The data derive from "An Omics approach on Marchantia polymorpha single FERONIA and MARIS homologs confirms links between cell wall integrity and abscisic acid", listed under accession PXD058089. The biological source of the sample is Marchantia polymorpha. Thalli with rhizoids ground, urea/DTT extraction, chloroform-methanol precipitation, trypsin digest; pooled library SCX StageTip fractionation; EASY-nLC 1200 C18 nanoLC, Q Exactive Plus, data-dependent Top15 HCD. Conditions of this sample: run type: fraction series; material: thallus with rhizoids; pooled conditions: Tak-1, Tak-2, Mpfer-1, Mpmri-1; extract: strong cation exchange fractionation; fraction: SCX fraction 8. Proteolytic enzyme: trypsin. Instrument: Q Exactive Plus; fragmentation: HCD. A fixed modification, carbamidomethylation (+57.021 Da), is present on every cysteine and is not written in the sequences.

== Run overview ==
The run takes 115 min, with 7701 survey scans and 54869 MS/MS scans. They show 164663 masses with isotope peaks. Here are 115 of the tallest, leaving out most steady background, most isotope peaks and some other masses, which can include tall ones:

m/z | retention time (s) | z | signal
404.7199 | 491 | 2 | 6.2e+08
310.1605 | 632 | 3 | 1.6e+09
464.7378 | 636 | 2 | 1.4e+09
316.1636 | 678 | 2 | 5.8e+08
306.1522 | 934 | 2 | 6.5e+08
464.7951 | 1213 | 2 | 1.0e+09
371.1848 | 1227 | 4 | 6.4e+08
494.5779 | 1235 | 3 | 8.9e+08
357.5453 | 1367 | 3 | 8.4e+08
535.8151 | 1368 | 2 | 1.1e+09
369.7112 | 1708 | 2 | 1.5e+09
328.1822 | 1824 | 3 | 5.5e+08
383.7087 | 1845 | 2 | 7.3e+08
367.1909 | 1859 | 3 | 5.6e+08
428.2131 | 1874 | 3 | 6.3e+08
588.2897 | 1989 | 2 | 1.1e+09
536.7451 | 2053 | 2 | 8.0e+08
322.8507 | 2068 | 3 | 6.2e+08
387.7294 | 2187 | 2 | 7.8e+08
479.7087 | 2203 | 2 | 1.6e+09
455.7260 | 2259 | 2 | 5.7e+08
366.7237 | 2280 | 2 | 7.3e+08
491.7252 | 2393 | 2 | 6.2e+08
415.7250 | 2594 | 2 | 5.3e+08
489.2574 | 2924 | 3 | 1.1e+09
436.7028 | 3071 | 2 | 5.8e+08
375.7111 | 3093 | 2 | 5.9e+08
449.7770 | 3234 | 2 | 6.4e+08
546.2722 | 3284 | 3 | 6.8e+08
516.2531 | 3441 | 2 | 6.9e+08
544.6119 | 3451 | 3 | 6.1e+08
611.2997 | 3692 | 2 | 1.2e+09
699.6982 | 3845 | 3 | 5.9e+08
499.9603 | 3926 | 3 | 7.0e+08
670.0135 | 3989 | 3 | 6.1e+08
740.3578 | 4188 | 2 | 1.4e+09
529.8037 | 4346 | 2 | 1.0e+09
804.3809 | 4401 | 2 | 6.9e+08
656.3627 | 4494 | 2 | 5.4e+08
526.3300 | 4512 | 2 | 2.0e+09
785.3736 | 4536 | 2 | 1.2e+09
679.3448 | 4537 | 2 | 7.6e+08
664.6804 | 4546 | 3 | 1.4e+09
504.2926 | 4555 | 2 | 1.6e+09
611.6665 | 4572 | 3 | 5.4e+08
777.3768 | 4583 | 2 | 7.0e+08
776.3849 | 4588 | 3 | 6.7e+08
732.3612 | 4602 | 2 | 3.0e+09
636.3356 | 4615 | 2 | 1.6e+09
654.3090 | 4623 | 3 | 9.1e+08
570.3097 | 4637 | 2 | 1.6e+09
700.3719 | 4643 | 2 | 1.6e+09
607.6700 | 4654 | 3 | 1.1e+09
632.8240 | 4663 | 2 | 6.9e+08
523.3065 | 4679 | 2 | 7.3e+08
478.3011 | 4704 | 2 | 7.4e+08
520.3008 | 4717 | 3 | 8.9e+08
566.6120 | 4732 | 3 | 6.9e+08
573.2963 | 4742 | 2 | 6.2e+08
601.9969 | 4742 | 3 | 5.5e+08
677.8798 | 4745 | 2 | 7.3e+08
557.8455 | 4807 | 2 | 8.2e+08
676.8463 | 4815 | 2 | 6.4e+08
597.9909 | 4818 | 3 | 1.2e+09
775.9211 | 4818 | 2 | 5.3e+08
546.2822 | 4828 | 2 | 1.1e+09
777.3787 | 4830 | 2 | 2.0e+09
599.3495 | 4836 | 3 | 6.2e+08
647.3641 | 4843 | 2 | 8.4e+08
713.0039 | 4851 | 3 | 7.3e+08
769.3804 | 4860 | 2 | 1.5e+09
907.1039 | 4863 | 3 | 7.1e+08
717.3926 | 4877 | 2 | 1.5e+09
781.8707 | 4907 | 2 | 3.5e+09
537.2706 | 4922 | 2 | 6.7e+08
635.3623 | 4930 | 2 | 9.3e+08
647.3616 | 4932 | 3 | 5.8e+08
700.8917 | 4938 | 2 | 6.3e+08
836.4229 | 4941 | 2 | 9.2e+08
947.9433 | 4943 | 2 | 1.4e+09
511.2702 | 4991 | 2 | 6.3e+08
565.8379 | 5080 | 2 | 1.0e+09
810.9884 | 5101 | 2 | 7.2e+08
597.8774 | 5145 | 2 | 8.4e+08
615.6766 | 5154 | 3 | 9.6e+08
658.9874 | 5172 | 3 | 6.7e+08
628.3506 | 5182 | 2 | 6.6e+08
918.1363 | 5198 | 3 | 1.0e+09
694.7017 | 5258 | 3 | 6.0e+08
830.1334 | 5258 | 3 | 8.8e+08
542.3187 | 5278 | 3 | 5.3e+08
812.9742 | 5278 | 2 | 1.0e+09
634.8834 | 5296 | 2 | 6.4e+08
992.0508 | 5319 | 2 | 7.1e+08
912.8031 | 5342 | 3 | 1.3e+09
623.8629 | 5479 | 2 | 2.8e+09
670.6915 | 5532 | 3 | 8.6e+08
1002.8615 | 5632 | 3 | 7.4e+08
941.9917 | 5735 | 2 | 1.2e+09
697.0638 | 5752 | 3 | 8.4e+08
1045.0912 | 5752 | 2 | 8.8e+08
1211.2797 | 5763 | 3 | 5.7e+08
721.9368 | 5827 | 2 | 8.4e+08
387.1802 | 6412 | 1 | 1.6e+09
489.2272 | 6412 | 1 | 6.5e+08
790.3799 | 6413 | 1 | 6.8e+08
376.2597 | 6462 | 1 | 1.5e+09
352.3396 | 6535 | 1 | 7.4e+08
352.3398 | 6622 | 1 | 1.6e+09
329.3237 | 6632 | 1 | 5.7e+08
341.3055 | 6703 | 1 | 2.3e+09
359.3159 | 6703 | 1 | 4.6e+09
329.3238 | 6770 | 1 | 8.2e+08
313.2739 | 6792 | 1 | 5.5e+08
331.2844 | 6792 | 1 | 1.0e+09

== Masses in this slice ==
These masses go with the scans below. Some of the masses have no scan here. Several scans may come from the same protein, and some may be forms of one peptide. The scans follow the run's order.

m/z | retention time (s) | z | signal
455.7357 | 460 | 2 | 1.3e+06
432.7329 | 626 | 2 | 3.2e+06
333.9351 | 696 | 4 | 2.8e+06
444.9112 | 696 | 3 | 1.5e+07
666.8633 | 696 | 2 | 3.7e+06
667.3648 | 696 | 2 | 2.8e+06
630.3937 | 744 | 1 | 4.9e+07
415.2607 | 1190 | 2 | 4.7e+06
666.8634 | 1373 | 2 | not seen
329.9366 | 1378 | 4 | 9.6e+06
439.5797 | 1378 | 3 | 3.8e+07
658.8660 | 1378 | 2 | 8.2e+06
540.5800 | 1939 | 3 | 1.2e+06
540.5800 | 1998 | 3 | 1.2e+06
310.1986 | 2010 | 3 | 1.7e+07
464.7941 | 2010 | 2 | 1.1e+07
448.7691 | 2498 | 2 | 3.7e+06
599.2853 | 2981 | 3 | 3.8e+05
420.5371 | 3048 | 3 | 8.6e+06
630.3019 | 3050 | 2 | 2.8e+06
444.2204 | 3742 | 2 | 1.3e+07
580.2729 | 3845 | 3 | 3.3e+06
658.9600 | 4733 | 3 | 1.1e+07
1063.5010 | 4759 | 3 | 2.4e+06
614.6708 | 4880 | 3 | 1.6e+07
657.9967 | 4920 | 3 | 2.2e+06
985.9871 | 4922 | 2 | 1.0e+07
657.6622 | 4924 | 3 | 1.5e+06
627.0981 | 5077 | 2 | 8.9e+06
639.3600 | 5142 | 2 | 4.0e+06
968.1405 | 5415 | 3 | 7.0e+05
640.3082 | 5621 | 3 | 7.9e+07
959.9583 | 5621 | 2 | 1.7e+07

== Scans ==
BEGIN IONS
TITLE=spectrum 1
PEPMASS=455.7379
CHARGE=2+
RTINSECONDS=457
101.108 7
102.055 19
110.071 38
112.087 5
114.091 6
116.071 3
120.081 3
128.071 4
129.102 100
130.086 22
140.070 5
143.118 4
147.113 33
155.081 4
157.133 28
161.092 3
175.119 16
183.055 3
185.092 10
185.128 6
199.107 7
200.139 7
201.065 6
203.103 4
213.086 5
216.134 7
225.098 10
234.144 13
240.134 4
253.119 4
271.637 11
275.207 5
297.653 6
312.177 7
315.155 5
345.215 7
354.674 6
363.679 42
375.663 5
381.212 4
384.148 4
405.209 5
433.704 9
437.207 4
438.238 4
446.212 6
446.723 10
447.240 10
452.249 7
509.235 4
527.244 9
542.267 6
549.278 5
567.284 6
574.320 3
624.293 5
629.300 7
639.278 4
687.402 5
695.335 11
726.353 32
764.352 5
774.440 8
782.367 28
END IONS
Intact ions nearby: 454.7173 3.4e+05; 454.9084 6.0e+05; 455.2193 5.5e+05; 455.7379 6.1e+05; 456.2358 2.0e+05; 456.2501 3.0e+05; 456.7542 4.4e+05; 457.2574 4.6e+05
Annotated peaks:
- 101.108: a1
- 120.081: imm F
- 129.102: y1-H2O
- 130.086: y1-NH3
- 147.113: y1
- 199.107: b2-NH3
- 216.134: b2
- 234.144: y2
- 381.212: y3
- 452.249: y4
- 624.293: y6
- 695.335: y7
- 764.352: b8
- 782.367: y8
Candidates:
* KSAGDAFSK (90%)
From: ATP-dependent (S)-NAD(P)H-hydrate dehydratase (MARPO_0063s0079, A0A2R6WRQ3)

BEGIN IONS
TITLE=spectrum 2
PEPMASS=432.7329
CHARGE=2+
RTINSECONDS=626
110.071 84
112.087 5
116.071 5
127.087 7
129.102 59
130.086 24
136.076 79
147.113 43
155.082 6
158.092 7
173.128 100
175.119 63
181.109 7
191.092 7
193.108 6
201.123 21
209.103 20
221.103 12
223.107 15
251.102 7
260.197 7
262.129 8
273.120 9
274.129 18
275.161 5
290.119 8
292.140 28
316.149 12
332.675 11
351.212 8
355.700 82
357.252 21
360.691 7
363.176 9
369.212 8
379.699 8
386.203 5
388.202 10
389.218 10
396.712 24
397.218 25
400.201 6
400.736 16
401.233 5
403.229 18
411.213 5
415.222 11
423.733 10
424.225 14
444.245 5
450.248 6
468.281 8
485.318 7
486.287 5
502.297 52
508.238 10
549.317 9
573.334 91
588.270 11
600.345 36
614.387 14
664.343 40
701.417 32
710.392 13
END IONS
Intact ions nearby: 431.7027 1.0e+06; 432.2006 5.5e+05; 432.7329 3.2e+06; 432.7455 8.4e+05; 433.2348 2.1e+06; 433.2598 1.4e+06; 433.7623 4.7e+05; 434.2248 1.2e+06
Annotated peaks:
- 112.087: imm R-NH3
- 129.102: y1-H2O
- 130.086: y1-NH3
- 147.113: y1
- 173.128: a2
- 201.123: b2
- 275.161: y4++
- 316.149: b3
- 332.675: y5++
- 389.218: y6++
- 400.736: parent-CH4SO++
- 415.222: b4
- 450.248: y3
- 485.318: y4-CH4SO
- 549.317: y4
- 600.345: y5-CH4SO
- 664.343: y5
Candidates:
* SLDVM[Oxidation]RK (70%)
* something else (30%)
From: Ferredoxin-thioredoxin reductase catalytic chain, chloroplastic (AXG93_1630s1200, A0A176VSY7), if the peptide is right

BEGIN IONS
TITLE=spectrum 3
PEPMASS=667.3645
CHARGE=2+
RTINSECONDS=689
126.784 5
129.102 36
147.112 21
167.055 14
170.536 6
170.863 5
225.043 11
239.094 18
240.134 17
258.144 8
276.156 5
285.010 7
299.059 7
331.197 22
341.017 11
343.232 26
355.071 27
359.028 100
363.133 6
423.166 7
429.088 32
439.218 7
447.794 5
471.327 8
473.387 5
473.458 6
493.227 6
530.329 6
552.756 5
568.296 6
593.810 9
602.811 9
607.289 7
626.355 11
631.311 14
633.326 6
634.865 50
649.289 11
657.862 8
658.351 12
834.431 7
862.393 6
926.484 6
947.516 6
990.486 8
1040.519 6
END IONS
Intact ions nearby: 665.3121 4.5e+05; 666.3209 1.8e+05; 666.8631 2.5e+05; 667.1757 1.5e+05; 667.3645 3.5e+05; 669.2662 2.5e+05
Annotated peaks:
- 129.102: y1-H2O
- 147.112: y1
- 240.134: b2-H2O
- 258.144: b2
- 343.232: y3
- 471.327: y4
- 568.296: b5-H2O
- 593.810: b10++
- 602.811: y10++
- 634.865: parent-CH4SO++
- 657.862: parent-H2O++
- 658.351: parent-NH3++
- 834.431: y7
- 862.393: b7
- 926.484: b8-CH4SO
- 947.516: y8
- 990.486: b8
Candidates:
* KEQLSM[Oxidation]EKPVK selected as M+1 (99%)
From: glycine--tRNA ligase (AXG93_2852s1130, A0A176WKK4)

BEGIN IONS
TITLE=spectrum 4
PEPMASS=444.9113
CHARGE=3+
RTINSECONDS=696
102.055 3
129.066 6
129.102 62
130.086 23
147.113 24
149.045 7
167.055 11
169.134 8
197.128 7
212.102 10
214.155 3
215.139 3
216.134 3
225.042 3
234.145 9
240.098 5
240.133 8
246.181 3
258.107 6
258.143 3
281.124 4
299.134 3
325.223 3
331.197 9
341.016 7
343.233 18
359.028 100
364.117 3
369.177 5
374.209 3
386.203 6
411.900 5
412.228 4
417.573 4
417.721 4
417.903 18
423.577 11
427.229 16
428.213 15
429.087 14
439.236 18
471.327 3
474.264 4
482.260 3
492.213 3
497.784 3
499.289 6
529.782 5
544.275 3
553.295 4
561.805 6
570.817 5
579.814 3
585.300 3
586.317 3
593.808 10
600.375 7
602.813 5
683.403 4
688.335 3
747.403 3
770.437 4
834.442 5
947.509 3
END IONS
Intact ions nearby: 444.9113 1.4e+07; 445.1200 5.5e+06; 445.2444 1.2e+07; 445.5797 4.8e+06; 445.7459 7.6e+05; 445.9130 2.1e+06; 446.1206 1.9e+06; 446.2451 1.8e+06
Annotated peaks:
- 102.055: imm E
- 129.102: y1-H2O
- 130.086: y1-NH3
- 147.113: y1
- 240.133: b2-H2O
- 246.181: y2
- 258.143: b2
- 325.223: y3-H2O
- 343.233: y3
- 364.117: int. SM[Oxidation]E
- 369.177: b3-NH3
- 374.209: y6++
- 386.203: b3
- 417.721: y7++
- 423.577: parent-CH4SO+++
- 439.236: parent-NH3+++
- 471.327: y4
- 474.264: y8++
- 482.260: b4-NH3
- 492.213: int. SM[Oxidation]EK
- 499.289: b4
- 529.782: y9-NH3++
- 544.275: b9++
- 570.817: y10-CH4SO++
- 585.300: b10-NH3++
- 586.317: b5
- 593.808: b10++
- 600.375: y5
- 602.813: y10++
- 683.403: y6-CH4SO
- 747.403: y6
- 770.437: y7-CH4SO
- 834.442: y7
Candidates:
* KEQLSM[Oxidation]EKPVK (99%)
From: glycine--tRNA ligase (AXG93_2852s1130, A0A176WKK4)

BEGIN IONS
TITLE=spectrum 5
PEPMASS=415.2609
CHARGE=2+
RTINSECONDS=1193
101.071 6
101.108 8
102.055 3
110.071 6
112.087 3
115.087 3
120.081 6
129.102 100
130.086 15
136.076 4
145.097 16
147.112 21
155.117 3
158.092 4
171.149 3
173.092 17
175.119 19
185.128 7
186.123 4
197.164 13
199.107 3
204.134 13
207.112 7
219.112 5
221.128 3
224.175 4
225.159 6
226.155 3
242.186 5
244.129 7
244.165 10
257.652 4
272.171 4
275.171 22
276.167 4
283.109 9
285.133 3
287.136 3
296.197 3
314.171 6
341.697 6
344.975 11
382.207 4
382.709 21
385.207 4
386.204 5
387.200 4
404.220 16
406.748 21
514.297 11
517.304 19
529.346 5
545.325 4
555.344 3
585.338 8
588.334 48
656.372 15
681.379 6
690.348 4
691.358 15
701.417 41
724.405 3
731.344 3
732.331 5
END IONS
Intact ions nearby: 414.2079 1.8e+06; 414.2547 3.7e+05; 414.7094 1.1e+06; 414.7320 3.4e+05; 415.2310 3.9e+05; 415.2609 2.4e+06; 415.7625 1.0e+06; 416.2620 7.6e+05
Annotated peaks:
- 101.108: a1
- 102.055: imm E
- 129.102: y1-H2O
- 130.086: y1-NH3
- 147.112: y1
- 186.123: y2-H2O
- 204.134: y2
- 224.175: b2-H2O
- 225.159: b2-NH3
- 242.186: b2
- 275.171: y3
- 296.197: b3-NH3
- 314.171: int. ALE
- 385.207: int. ALEA
- 386.204: y4-H2O
- 406.748: parent-NH3++
- 555.344: b5
- 588.334: y6
- 701.417: y7
Candidates:
* KLALEAGK (99%)
From: Large ribosomal subunit protein uL11c (AXG93_2035s1510, A0A176VQ30)

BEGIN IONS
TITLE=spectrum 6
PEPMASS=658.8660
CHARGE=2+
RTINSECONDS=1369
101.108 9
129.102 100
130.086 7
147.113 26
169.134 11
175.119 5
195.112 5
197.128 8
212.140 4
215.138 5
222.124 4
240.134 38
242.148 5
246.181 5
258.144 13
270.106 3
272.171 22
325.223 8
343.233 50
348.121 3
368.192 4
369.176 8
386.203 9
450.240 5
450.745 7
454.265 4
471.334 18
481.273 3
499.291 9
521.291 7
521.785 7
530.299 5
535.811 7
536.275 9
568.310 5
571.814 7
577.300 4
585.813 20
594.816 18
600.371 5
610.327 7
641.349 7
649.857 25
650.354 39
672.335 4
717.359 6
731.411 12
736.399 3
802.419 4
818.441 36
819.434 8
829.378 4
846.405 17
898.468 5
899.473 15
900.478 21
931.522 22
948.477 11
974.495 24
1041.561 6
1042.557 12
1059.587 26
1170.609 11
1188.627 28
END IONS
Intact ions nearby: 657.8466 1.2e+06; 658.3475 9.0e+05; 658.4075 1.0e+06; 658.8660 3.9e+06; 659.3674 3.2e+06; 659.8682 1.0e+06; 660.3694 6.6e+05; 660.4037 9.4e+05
Compared with scan 4, this peptide measures about 15.99 Da lighter. Recurring here: scan 4's b2, b3, b4, y1, y2, y3, y4 and y5. Shifted by that mass, divided by the ion's charge: scan 4's b9++ to 536.275, b10++ to 585.813, y6 to 731.411, y7 to 818.441, y10++ to 594.816.
Annotated peaks:
- 101.108: a1
- 129.102: y1-H2O
- 130.086: y1-NH3
- 147.113: y1
- 169.134: int. PV-CO
- 197.128: int. PV
- 240.134: b2-H2O
- 242.148: int. QL
- 246.181: y2
- 258.144: b2
- 325.223: y3-H2O
- 343.233: y3
- 348.121: int. SME
- 368.192: b3-H2O
- 369.176: b3-NH3
- 386.203: b3
- 454.265: int. EKPV
- 471.334: y4
- 481.273: b4-H2O
- 499.291: b4
- 521.291: y9-H2O++
- 521.785: y9-NH3++
- 530.299: y9++
- 536.275: b9++
- 568.310: b5-H2O
- 577.300: b10-NH3++
- 585.813: b10++
- 594.816: y10++
- 600.371: y5
- 649.857: parent-H2O++
- 650.354: parent-NH3++
- 717.359: b6
- 731.411: y6
- 818.441: y7
- 829.378: b7-NH3
- 846.405: b7
- 931.522: y8
- 974.495: b8
- 1042.557: y9-NH3
- 1059.587: y9
- 1170.609: b10
- 1188.627: y10
Candidates:
* KEQLSMEKPVK (99%)
From: glycine--tRNA ligase (AXG93_2852s1130, A0A176WKK4)

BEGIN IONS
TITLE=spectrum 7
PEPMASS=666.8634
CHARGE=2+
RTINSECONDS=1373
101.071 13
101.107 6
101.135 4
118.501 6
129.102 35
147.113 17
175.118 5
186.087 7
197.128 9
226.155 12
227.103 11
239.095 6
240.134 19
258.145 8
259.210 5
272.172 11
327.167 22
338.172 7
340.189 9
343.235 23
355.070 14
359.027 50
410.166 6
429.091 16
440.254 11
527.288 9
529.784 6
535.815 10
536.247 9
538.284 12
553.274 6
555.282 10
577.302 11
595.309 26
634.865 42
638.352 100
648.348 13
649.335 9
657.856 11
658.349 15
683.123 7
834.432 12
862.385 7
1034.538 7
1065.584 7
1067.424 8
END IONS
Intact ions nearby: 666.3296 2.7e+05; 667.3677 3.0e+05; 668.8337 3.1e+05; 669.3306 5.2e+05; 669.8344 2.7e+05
Same neutral mass as scan 4, at another charge, but 11 min later. The peaks in common include that scan's b2, y1, y3 and y7.
Annotated peaks:
- 101.071: imm Q
- 101.107: a1
- 129.102: y1-H2O
- 147.113: y1
- 240.134: b2-H2O
- 258.145: b2
- 343.235: y3
- 529.784: y9-NH3++
- 538.284: y9++
- 634.865: parent-CH4SO++
- 657.856: parent-H2O++
- 658.349: parent-NH3++
- 834.432: y7
- 862.385: b7
Candidates:
* KEQLSM[Oxidation]EKPVK (99%)
From: glycine--tRNA ligase (AXG93_2852s1130, A0A176WKK4)

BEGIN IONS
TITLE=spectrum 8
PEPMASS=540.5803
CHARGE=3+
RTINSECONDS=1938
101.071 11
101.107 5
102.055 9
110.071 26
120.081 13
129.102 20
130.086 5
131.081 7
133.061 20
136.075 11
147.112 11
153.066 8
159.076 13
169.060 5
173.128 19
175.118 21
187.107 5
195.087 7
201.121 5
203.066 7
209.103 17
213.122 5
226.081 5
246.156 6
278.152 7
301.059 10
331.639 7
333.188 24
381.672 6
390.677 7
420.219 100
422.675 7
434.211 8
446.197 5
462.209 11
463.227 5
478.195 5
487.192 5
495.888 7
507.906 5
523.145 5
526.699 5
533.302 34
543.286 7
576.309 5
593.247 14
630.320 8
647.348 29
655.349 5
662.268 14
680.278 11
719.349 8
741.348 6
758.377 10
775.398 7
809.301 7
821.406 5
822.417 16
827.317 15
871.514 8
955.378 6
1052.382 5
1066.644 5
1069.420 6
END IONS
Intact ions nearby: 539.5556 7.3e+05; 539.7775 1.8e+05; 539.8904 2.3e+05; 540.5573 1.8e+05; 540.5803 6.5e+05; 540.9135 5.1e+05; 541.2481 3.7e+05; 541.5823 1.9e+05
Annotated peaks:
- 101.071: imm Q
- 102.055: a1
- 110.071: imm H
- 159.076: a2
- 169.060: b2-H2O
- 173.128: int. IS-CO
- 175.118: y1
- 195.087: int. GH
- 201.121: int. IS
- 246.156: y2
- 333.188: y3
- 420.219: y4
- 462.209: b5-H2O
- 478.195: b9-H2O++
- 487.192: b9++
- 533.302: y5
- 593.247: b6-H2O
- 630.320: y6-NH3
- 647.348: y6
- 680.278: b7-H2O
- 758.377: y7-NH3
- 775.398: y7
- 827.317: b8-H2O
- 955.378: b9-H2O
- 1069.420: b10-H2O
Candidates:
* EGVGHMSM[Oxidation]QNISSAR (95%)
From: Growth-regulating factor (AXG93_1333s1220, A0A176WP75)

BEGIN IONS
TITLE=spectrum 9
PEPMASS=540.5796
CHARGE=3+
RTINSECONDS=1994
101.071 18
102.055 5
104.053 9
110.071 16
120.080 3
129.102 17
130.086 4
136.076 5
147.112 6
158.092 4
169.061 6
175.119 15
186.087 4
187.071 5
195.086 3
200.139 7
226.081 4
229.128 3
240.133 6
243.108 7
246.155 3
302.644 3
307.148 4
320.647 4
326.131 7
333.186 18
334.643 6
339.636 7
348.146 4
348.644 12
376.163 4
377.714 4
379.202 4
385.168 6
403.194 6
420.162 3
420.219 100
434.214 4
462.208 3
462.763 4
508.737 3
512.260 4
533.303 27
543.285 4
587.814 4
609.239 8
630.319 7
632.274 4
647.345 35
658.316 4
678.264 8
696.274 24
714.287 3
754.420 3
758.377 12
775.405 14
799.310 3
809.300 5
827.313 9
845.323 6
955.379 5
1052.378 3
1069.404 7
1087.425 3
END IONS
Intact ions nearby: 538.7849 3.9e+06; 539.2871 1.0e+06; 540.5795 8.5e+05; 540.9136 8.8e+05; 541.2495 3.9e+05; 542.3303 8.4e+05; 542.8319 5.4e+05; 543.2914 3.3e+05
The same precursor as scan 8. A modification may sit on another residue here, which would move the fragments between the two sites. The peaks in common include that scan's y1, y2, y3, y4, y5, y6 and y7.
Annotated peaks:
- 101.071: imm Q
- 102.055: a1
- 104.053: imm M
- 110.071: imm H
- 158.092: y1-NH3
- 169.061: b2-H2O
- 175.119: y1
- 187.071: b2
- 195.086: int. GH
- 229.128: y2-NH3
- 243.108: int. QN
- 246.155: y2
- 333.186: y3
- 348.644: b7-H2O++
- 379.202: y7-H2O++
- 403.194: y4-NH3
- 420.219: y4
- 462.208: b5-H2O
- 533.303: y5
- 609.239: b6-H2O
- 630.319: y6-NH3
- 647.345: y6
- 696.274: b7-H2O
- 714.287: b7
- 758.377: y7-NH3
- 775.405: y7
- 827.313: b8-H2O
- 845.323: b8
- 955.379: b9-H2O
- 1087.425: b10
Candidates:
* EGVGHM[Oxidation]SMQNISSAR (99%)
From: Growth-regulating factor (AXG93_1333s1220, A0A176WP75)

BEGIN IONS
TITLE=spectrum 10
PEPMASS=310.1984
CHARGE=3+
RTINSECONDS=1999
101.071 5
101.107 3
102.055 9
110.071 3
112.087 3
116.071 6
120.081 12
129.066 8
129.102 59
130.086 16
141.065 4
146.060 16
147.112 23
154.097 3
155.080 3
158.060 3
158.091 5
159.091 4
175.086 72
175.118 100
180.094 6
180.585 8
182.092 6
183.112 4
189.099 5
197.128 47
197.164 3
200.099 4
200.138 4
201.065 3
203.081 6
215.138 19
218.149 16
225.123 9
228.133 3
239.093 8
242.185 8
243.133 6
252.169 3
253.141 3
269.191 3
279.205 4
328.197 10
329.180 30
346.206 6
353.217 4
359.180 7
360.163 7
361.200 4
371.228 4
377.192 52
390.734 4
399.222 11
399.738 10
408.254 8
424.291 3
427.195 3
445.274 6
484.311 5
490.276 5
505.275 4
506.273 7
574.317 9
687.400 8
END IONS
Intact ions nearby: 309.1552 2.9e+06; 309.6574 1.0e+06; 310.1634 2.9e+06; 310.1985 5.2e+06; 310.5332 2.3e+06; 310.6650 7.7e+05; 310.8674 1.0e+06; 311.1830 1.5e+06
Annotated peaks:
- 101.071: imm Q
- 101.107: imm K
- 102.055: imm E
- 129.102: y1-H2O
- 130.086: y1-NH3
- 147.112: y1
- 200.138: y2-H2O
- 218.149: y2
- 242.185: b2
- 328.197: y3-H2O
- 329.180: y3-NH3
- 346.206: y3
- 399.738: y7-NH3++
- 408.254: y7++
- 445.274: y4
- 484.311: b4
- 574.317: y5
- 687.400: y6
Candidates:
* LKLEVQAK (99%)
From: glycine--tRNA ligase (AXG93_2852s1130, A0A176WKK4)

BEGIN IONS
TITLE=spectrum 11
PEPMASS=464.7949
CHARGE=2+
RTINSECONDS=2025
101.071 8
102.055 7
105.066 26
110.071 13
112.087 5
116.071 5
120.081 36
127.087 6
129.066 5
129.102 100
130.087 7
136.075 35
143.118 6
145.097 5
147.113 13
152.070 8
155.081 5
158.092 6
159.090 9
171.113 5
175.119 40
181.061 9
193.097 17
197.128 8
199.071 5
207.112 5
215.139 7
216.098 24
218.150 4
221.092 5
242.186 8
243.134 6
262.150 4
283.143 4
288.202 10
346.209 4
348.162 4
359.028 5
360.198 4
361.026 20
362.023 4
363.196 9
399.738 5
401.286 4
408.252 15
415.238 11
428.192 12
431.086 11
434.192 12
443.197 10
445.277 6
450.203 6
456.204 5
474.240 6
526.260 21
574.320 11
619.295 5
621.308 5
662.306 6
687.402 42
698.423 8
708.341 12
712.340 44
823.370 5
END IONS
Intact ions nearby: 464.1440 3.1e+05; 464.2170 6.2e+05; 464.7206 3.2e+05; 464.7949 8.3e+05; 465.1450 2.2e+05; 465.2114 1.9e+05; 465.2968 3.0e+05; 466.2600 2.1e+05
The same neutral mass as scan 10, at another charge and at about the same time. Recurring here: scan 10's b2, y1, y2, y3, y4, y5, y6 and y7++.
Annotated peaks:
- 101.071: imm Q
- 102.055: imm E
- 129.102: y1-H2O
- 130.087: y1-NH3
- 147.113: y1
- 218.150: y2
- 242.186: b2
- 346.209: y3
- 399.738: y7-NH3++
- 408.252: y7++
- 445.277: y4
- 574.320: y5
- 687.402: y6
Candidates:
* LKLEVQAK (90%)
From: glycine--tRNA ligase (AXG93_2852s1130, A0A176WKK4)

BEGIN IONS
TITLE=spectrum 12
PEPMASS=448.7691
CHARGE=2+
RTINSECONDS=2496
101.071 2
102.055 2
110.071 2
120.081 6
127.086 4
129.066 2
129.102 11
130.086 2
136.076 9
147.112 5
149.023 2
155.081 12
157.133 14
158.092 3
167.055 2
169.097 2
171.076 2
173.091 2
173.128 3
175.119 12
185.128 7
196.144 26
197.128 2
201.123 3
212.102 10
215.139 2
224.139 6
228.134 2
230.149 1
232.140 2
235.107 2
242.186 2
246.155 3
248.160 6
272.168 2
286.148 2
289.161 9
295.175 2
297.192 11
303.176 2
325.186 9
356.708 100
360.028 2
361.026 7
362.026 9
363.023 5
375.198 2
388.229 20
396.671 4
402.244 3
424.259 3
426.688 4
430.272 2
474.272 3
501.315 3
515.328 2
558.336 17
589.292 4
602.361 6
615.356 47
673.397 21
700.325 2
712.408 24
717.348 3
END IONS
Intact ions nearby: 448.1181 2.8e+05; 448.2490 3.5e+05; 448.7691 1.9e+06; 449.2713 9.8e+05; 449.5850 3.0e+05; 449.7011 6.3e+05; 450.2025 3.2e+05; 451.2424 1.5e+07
Annotated peaks:
- 127.086: int. PG-CO
- 155.081: int. PG
- 157.133: a2
- 158.092: y1-NH3
- 169.097: int. AP
- 175.119: y1
- 185.128: b2
- 212.102: int. PGG
- 228.134: int. GGI
- 232.140: y2
- 289.161: y3
- 325.186: int. PGGI
- 356.708: y8++
- 388.229: y4
- 501.315: y5
- 558.336: y6
- 615.356: y7
- 712.408: y8
Candidates:
* LAPGGIVGGR (99%)
From: sphingosine kinase (AXG93_2886s1250, A0A176WQ78)

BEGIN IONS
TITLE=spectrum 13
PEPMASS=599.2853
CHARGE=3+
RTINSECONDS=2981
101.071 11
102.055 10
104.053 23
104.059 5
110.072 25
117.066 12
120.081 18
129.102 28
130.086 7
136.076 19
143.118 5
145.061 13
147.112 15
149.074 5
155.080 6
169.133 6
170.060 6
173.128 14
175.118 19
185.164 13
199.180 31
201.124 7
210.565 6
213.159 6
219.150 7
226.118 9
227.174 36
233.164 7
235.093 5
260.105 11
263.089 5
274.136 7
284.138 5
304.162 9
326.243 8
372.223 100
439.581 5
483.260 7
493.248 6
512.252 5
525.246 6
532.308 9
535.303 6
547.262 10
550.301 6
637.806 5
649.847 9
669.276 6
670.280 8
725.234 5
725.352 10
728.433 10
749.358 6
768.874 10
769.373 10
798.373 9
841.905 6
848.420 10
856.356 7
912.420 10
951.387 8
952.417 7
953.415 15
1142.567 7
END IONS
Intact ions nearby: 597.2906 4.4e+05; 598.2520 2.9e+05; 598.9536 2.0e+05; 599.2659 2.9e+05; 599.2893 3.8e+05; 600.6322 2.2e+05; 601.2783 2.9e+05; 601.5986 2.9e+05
Annotated peaks:
- 101.071: imm Q
- 104.053: imm M
- 110.072: imm H
- 117.066: a2
- 136.076: imm Y
- 145.061: b2
- 175.118: y1
- 274.136: y4++
- 493.248: y8-CH4SO++
- 525.246: y8++
- 547.262: y4
- 725.352: y12++
- 749.358: y6
- 768.874: y13++
- 769.373: y13++ iso1
- 848.420: y7-CH4SO
- 912.420: y7
Candidates:
* SGNSSSLLHYTTPQM[Oxidation]R selected as M+1 (90%)
From: Growth-regulating factor (AXG93_1333s1220, A0A176WP75)

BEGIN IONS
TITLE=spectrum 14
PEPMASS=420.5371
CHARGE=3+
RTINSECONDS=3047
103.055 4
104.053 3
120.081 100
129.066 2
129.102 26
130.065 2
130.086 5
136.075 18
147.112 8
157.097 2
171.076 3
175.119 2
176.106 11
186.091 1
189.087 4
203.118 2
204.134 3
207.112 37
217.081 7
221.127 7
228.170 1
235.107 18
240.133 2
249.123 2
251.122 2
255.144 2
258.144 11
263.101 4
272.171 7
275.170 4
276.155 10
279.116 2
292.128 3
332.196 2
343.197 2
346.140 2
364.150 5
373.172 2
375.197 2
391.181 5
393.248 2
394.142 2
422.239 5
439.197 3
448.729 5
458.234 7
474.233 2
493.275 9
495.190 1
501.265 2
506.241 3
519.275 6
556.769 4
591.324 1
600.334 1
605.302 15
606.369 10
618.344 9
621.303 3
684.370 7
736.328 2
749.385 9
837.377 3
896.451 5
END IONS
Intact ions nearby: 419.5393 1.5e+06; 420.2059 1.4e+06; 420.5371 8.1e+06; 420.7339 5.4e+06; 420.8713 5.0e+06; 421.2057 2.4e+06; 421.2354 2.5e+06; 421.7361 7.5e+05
Annotated peaks:
- 104.053: imm M
- 120.081: imm F
- 129.102: y1-H2O
- 130.086: y1-NH3
- 147.112: y1
- 189.087: int. TD-CO
- 217.081: int. TD
- 221.127: a2
- 228.170: int. VK
- 235.107: int. DF-CO
- 249.123: b2
- 251.122: int. FM-CO
- 258.144: y2-H2O
- 263.101: int. DF
- 276.155: y2
- 279.116: int. FM
- 343.197: int. VKD
- 346.140: b3-H2O
- 364.150: b3
- 373.172: y3-H2O
- 375.197: y6++
- 391.181: y3
- 394.142: int. DFM
- 448.729: y7++
- 474.233: int. MVKD
- 495.190: int. TDFM
- 501.265: y4-H2O
- 506.241: y8++
- 519.275: y4
- 556.769: y9++
- 600.334: y5-H2O
- 618.344: y5
- 749.385: y6
- 896.451: y7
Candidates:
* FTDFMVKDEK (99%)
From: glycine--tRNA ligase (AXG93_2852s1130, A0A176WKK4)

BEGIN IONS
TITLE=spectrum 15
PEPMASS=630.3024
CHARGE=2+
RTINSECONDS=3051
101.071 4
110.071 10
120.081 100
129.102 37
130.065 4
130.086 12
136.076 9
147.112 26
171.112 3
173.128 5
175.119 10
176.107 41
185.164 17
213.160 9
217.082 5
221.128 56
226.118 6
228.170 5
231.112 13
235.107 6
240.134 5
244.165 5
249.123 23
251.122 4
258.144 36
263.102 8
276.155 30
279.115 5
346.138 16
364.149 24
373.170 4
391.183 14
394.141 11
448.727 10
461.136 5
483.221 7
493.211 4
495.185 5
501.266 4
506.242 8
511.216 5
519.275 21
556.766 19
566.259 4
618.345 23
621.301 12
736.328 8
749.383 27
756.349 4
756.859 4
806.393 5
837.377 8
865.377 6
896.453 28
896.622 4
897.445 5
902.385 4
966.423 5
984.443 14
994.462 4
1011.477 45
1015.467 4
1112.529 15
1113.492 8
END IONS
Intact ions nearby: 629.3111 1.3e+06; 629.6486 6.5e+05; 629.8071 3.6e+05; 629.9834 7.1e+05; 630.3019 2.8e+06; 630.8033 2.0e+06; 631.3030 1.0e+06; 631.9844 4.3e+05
Same neutral mass as scan 14, at another charge and at about the same time. Shared peaks include scan 14's y3, y4, y5, y6, y7, y7++, y8++ and y9++.
Annotated peaks:
- 120.081: imm F
- 129.102: y1-H2O
- 130.086: y1-NH3
- 147.112: y1
- 217.082: int. TD
- 221.128: a2
- 228.170: int. VK
- 231.112: b2-H2O
- 235.107: int. DF-CO
- 249.123: b2
- 251.122: int. FM-CO
- 258.144: y2-H2O
- 263.102: int. DF
- 276.155: y2
- 279.115: int. FM
- 346.138: b3-H2O
- 364.149: b3
- 373.170: y3-H2O
- 391.183: y3
- 394.141: int. DFM
- 448.727: y7++
- 483.221: a4
- 493.211: b4-H2O
- 501.266: y4-H2O
- 506.242: y8++
- 511.216: b4
- 519.275: y4
- 556.766: y9++
- 618.345: y5
- 621.301: parent-H2O++
- 749.383: y6
- 896.453: y7
- 984.443: b8
- 1011.477: y8
- 1112.529: y9
- 1113.492: b9
Candidates:
* FTDFMVKDEK (99%)
From: glycine--tRNA ligase (AXG93_2852s1130, A0A176WKK4)

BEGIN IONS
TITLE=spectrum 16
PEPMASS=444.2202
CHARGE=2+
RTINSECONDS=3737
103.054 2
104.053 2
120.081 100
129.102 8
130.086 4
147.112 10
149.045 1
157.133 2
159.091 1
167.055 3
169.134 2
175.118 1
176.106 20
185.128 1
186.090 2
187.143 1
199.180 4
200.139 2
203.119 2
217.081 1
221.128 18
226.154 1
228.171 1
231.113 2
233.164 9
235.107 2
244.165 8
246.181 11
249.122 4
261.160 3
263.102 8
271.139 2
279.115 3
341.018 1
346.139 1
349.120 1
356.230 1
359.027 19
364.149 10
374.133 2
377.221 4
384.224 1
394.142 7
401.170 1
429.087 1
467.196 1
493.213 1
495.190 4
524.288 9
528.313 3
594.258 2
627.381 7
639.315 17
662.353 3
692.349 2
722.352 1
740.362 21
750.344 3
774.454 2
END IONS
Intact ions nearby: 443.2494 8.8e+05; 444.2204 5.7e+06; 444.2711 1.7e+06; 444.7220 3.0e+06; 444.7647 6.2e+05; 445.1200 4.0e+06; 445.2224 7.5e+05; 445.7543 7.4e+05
Compared with scan 14, the neutral mass is about 372.16 Da lighter. Recurring here: scan 14's b2, b3 and y1. Shifted by that mass: scan 14's y5 to 246.181 (y2 here), y6 to 377.221 (y3 here), y7 to 524.288 (y4 here).
Annotated peaks:
- 104.053: imm M
- 120.081: imm F
- 129.102: y1-H2O
- 130.086: y1-NH3
- 147.112: y1
- 217.081: int. TD
- 221.128: a2
- 228.171: y2-H2O
- 231.113: b2-H2O
- 235.107: int. DF-CO
- 246.181: y2
- 249.122: b2
- 263.102: int. DF
- 279.115: int. FM
- 346.139: b3-H2O
- 364.149: b3
- 377.221: y3
- 394.142: int. DFM
- 493.213: int. DFMV
- 495.190: int. TDFM
- 524.288: y4
- 639.315: y5
- 722.352: y6-H2O
- 740.362: y6
Candidates:
* FTDFMVK (99%)
From: glycine--tRNA ligase (AXG93_2852s1130, A0A176WKK4)

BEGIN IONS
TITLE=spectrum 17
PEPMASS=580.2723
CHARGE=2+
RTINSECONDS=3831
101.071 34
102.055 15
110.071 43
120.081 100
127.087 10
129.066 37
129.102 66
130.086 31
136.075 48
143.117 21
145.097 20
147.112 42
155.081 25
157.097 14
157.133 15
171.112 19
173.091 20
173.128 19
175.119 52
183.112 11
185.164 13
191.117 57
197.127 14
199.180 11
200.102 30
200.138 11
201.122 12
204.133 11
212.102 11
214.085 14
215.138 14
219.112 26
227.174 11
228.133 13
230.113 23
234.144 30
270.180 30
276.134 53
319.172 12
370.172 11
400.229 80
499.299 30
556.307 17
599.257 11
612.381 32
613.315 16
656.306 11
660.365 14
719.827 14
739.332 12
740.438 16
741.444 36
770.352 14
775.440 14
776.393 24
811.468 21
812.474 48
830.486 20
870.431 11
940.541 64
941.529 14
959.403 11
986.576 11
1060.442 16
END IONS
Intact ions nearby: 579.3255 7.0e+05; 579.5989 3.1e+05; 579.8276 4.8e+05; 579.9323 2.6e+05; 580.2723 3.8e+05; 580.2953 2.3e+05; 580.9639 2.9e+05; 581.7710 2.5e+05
Annotated peaks: none
Candidates: not identified
Part of the spectrum fits: AFGAAQLVPQR (2+), giving y1 175.119, b2 219.112, b3 276.134, y3 400.229, y4 499.299, y5 612.381, y6 740.438

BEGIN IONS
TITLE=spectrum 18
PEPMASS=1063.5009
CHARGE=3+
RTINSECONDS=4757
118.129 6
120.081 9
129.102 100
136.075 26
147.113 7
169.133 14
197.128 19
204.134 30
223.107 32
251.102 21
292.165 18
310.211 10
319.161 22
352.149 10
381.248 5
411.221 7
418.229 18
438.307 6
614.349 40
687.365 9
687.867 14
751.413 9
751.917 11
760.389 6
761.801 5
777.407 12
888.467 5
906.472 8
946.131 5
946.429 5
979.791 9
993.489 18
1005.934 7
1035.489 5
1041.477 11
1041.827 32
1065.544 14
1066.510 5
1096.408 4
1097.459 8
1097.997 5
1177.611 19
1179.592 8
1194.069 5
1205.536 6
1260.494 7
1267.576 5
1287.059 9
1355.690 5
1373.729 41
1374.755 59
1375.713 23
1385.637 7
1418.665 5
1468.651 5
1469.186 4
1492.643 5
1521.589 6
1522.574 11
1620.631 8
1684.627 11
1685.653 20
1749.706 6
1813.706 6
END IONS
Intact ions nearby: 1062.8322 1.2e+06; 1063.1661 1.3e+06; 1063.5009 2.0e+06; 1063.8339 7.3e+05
Annotated peaks: none
Candidates: no confident match

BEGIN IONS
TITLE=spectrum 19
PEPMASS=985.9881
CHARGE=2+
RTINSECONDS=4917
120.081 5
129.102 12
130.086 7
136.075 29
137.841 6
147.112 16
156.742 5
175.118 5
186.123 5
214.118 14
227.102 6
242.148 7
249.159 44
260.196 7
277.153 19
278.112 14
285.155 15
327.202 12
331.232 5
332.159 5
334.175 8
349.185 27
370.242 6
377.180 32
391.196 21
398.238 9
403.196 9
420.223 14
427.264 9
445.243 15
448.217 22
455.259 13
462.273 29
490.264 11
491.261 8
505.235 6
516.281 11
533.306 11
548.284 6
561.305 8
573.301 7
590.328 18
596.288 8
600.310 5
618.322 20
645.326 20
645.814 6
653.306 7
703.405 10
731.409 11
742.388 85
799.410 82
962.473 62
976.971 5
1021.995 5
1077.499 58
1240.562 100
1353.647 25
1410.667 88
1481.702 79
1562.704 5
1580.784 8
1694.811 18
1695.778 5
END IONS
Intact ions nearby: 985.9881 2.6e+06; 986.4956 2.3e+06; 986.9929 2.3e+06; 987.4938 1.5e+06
Annotated peaks:
- 129.102: y1-H2O
- 130.086: y1-NH3
- 136.075: imm Y
- 147.112: y1
- 214.118: int. GGV
- 242.148: int. AGL
- 249.159: a2
- 260.196: y2
- 277.153: b2
- 278.112: int. YGG
- 285.155: int. GGVA
- 331.232: y3
- 334.175: b3
- 377.180: int. YGGV
- 391.196: b4
- 462.273: a5
- 490.264: b5
- 491.261: y4
- 533.306: a6
- 548.284: y5
- 561.305: b6
- 590.328: a7
- 596.288: int. PPGCAI
- 600.310: b7-H2O
- 618.322: b7
- 731.409: b8
- 742.388: y7
- 799.410: y8
- 962.473: y9
- 976.971: parent-H2O++
- 1077.499: y10
- 1240.562: y11
- 1353.647: y12
- 1410.667: y13
- 1481.702: y14
- 1580.784: y15
- 1694.811: y17
Candidates:
* IYGGVAGLYDYGPPGCAIK (99%)
From: glycine--tRNA ligase (AXG93_2852s1130, A0A176WKK4)

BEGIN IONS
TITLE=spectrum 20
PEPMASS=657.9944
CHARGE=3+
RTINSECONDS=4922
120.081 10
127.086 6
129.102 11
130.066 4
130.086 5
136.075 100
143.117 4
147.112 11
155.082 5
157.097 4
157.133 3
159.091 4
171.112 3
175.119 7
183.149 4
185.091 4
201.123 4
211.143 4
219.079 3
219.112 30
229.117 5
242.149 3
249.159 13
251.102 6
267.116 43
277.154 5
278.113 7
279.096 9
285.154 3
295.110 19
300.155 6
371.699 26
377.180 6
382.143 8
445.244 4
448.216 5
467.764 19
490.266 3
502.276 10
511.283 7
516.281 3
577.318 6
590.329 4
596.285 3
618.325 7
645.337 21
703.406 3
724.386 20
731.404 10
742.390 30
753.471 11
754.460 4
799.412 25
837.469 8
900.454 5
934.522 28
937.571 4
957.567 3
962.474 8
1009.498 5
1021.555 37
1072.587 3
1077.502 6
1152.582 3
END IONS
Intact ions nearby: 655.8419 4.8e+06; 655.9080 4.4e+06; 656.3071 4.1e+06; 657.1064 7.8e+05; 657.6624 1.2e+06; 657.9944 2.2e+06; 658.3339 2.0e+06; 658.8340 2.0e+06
Annotated peaks:
- 129.102: y1-H2O
- 130.086: y1-NH3
- 136.075: imm Y
- 147.112: y1
- 242.149: int. AGL
- 249.159: a2
- 277.154: b2
- 278.113: int. YGG
- 285.154: int. GGVA
- 371.699: y7++
- 377.180: int. YGGV
- 490.266: b5
- 590.329: a7
- 596.285: int. PPGCAI
- 618.325: b7
- 645.337: y6
- 731.404: b8
- 742.390: y7
- 799.412: y8
- 962.474: y9
- 1009.498: b10
- 1077.502: y10
Candidates:
* IYGGVAGLYDYGPPGCAIK selected as M+1 (99%)
From: glycine--tRNA ligase (AXG93_2852s1130, A0A176WKK4)

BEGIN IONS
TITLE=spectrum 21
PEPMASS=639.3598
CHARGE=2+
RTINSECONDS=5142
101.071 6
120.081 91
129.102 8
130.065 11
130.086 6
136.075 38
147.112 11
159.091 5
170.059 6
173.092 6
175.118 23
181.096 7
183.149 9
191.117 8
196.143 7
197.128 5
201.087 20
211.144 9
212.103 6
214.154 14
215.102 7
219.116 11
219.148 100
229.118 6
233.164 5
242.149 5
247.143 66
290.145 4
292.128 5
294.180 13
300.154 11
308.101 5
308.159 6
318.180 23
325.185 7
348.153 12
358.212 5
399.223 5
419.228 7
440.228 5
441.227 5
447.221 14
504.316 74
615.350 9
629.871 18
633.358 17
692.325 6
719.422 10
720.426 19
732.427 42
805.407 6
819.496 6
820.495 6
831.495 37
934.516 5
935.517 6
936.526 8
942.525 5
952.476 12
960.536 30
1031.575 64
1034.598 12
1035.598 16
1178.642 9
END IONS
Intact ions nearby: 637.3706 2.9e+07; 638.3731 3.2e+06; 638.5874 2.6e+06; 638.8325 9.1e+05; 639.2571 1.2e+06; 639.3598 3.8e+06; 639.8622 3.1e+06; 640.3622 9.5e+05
Annotated peaks:
- 120.081: imm F
- 129.102: y1-H2O
- 130.086: y1-NH3
- 147.112: y1
- 173.092: int. AE-CO
- 183.149: int. PL-CO
- 201.087: int. AE
- 211.144: int. PL
- 219.148: a2
- 229.118: int. EV
- 247.143: b2
- 294.180: y2
- 300.154: int. AEV
- 318.180: b3
- 348.153: int. FAE
- 358.212: int. PLF
- 399.223: int. AEVV
- 419.228: a4
- 447.221: b4
- 504.316: y4
- 615.350: y5-H2O
- 633.358: y5
- 732.427: y6
- 831.495: y7
- 942.525: y8-H2O
- 960.536: y8
- 1031.575: y9
- 1178.642: y10
Candidates:
* VFAEVVEPLFK (99%)
From: sphingosine kinase (AXG93_2886s1250, A0A176WQ78)

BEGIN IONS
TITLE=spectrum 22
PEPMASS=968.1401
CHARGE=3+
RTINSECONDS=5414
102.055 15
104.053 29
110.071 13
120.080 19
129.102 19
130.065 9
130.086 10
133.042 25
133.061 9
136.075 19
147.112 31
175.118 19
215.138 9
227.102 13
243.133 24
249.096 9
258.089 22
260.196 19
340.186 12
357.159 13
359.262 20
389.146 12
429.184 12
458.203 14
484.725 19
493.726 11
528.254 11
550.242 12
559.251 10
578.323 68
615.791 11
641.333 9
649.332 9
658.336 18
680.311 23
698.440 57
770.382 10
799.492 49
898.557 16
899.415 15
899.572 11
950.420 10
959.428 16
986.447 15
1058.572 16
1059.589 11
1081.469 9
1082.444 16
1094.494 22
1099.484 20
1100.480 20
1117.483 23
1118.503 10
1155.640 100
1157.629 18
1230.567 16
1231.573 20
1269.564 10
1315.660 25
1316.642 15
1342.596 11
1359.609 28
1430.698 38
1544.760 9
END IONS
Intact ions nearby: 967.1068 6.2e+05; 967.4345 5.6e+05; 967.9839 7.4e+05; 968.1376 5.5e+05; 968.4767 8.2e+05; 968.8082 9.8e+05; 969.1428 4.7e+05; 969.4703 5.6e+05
Annotated peaks:
- 102.055: imm E
- 104.053: imm M
- 110.071: imm H
- 129.102: y1-H2O
- 130.086: y1-NH3
- 133.042: imm C(cam)
- 136.075: imm Y
- 147.112: y1
- 215.138: int. LE-CO
- 227.102: int. PE
- 243.133: int. LE
- 249.096: b2-NH3
- 258.089: int. CP
- 260.196: y2
- 340.186: int. PEI
- 357.159: int. PCV
- 359.262: y3
- 389.146: int. IDC
- 429.184: b3
- 458.203: int. PCVT
- 484.725: b8-H2O++
- 493.726: b8++
- 528.254: b4
- 550.242: b9-H2O++
- 559.251: b9++
- 578.323: y10++
- 615.791: b10++
- 641.333: b5
- 649.332: y11-H2O++
- 658.336: y11++
- 680.311: b11++
- 698.440: y6
- 770.382: b6
- 799.492: y7
- 898.557: y8
- 899.415: b7
- 986.447: b8
- 1058.572: y9
- 1099.484: b9-H2O
- 1100.480: b9-NH3
- 1117.483: b9
- 1155.640: y10
- 1230.567: b10
- 1231.573: b10 iso1
- 1315.660: y11
- 1342.596: b11-NH3
- 1359.609: b11
- 1430.698: y12
Candidates:
* QHYVLEESMLEIDCPCVTPEIVLK (99%)
From: glycine--tRNA ligase (AXG93_2852s1130, A0A176WKK4)

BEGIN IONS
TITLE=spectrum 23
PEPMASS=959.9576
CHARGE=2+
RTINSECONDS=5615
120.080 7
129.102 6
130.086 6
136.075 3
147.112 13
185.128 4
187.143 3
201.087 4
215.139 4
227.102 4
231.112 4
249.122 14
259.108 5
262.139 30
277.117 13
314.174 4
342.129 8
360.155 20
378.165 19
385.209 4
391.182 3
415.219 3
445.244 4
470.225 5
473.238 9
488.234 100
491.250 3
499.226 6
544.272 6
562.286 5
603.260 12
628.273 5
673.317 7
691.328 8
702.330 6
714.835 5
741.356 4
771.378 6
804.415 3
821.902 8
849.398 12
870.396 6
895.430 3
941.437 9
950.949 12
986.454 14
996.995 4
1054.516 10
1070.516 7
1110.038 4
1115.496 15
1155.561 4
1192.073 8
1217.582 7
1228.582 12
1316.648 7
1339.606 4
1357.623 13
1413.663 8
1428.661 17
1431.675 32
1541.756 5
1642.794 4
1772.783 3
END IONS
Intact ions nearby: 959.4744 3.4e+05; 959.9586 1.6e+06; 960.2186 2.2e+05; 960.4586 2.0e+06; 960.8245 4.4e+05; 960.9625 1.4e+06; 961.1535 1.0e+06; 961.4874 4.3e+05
Annotated peaks:
- 120.080: imm F
- 129.102: y1-H2O
- 130.086: y1-NH3
- 147.112: y1
- 185.128: int. LA
- 187.143: int. TL-CO
- 201.087: int. AE
- 215.139: int. TL
- 227.102: int. PE
- 249.122: a2
- 259.108: b2-H2O
- 262.139: y2
- 277.117: b2
- 342.129: int. DPE
- 360.155: b3-H2O
- 378.165: b3
- 391.182: y3
- 415.219: int. TLAE
- 470.225: y4-H2O
- 473.238: b4-H2O
- 488.234: y4
- 491.250: b4
- 499.226: int. HFVD
- 544.272: b5-H2O
- 562.286: b5
- 603.260: y5
- 673.317: b6-H2O
- 691.328: b6
- 702.330: y6
- 714.835: y12++
- 771.378: y13++
- 804.415: b7
- 821.902: y14++
- 849.398: y7
- 895.430: y15++
- 950.949: parent-H2O++
- 986.454: y8
- 1070.516: b9
- 1115.496: y9
- 1217.582: b10
- 1228.582: y10
- 1316.648: b11
- 1339.606: y11-H2O
- 1357.623: y11
- 1413.663: b12-H2O
- 1428.661: y12
- 1431.675: b12
- 1541.756: y13
- 1642.794: y14
- 1772.783: b15
Candidates:
* EFTLAEIEHFVDPEDK (99%)
From: glycine--tRNA ligase (AXG93_2852s1130, A0A176WKK4)

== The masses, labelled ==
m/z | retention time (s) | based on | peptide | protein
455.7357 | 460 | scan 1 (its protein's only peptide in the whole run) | KSAGDAFSK | ATP-dependent (S)-NAD(P)H-hydrate dehydratase (A0A2R6WRQ3) (rests on one peptide)
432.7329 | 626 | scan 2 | SLDVM[Oxidation]RK (uncertain) | Ferredoxin-thioredoxin reductase catalytic chain, chloroplastic (A0A176VSY7), if the peptide is right
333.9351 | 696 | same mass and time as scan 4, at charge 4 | KEQLSM[Oxidation]EKPVK | glycine--tRNA ligase (A0A176WKK4)
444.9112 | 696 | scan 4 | KEQLSM[Oxidation]EKPVK | glycine--tRNA ligase (A0A176WKK4)
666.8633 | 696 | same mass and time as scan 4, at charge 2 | KEQLSM[Oxidation]EKPVK | glycine--tRNA ligase (A0A176WKK4)
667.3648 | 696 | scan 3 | KEQLSM[Oxidation]EKPVK selected as M+1 | glycine--tRNA ligase (A0A176WKK4)
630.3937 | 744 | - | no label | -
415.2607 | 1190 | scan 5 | KLALEAGK | Large ribosomal subunit protein uL11c (A0A176VQ30)
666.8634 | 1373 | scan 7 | KEQLSM[Oxidation]EKPVK | glycine--tRNA ligase (A0A176WKK4)
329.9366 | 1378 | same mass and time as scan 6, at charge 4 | KEQLSMEKPVK | glycine--tRNA ligase (A0A176WKK4)
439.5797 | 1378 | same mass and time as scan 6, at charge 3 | KEQLSMEKPVK | glycine--tRNA ligase (A0A176WKK4)
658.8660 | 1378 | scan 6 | KEQLSMEKPVK | glycine--tRNA ligase (A0A176WKK4)
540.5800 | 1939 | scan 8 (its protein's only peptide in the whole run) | EGVGHMSM[Oxidation]QNISSAR | Growth-regulating factor (A0A176WP75) (rests on one peptide)
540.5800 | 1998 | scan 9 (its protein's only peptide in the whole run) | EGVGHM[Oxidation]SMQNISSAR | Growth-regulating factor (A0A176WP75) (rests on one peptide)
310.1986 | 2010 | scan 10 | LKLEVQAK | glycine--tRNA ligase (A0A176WKK4)
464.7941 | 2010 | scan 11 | LKLEVQAK | glycine--tRNA ligase (A0A176WKK4)
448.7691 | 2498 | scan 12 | LAPGGIVGGR | sphingosine kinase (A0A176WQ78)
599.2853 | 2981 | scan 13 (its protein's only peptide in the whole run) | SGNSSSLLHYTTPQM[Oxidation]R selected as M+1 | Growth-regulating factor (A0A176WP75) (rests on one peptide)
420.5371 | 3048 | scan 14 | FTDFMVKDEK | glycine--tRNA ligase (A0A176WKK4)
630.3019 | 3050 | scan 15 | FTDFMVKDEK | glycine--tRNA ligase (A0A176WKK4)
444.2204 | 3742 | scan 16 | FTDFMVK | glycine--tRNA ligase (A0A176WKK4)
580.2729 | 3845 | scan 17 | no label | -
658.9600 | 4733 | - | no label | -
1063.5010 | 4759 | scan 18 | no label | -
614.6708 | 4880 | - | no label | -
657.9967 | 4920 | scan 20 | IYGGVAGLYDYGPPGCAIK selected as M+1 | glycine--tRNA ligase (A0A176WKK4)
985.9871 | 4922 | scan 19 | IYGGVAGLYDYGPPGCAIK | glycine--tRNA ligase (A0A176WKK4)
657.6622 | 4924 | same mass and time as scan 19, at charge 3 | IYGGVAGLYDYGPPGCAIK | glycine--tRNA ligase (A0A176WKK4)
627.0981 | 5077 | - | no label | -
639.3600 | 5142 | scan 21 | VFAEVVEPLFK | sphingosine kinase (A0A176WQ78)
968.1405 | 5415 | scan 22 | QHYVLEESMLEIDCPCVTPEIVLK | glycine--tRNA ligase (A0A176WKK4)
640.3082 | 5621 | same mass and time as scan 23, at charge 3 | EFTLAEIEHFVDPEDK | glycine--tRNA ligase (A0A176WKK4)
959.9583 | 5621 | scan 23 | EFTLAEIEHFVDPEDK | glycine--tRNA ligase (A0A176WKK4)

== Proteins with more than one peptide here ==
- Scans 3, 4, 6, 7, 10, 11, 14, 15, 16, 19, 20, 22 and 23: 7 peptides of glycine--tRNA ligase (AXG93_2852s1130, A0A176WKK4). These scans cover residues 52-59, 100-118, 127-150, 158-167, 306-321 and 340-350 of its 696 residues.
- Scans 8, 9 and 13: 2 peptides of Growth-regulating factor (AXG93_1333s1220, A0A176WP75). These scans cover residues 96-110 and 413-428 of its 563 residues.
- Scans 12 and 21: 2 peptides of sphingosine kinase (AXG93_2886s1250, A0A176WQ78). These scans cover residues 128-138 and 429-438 of its 489 residues.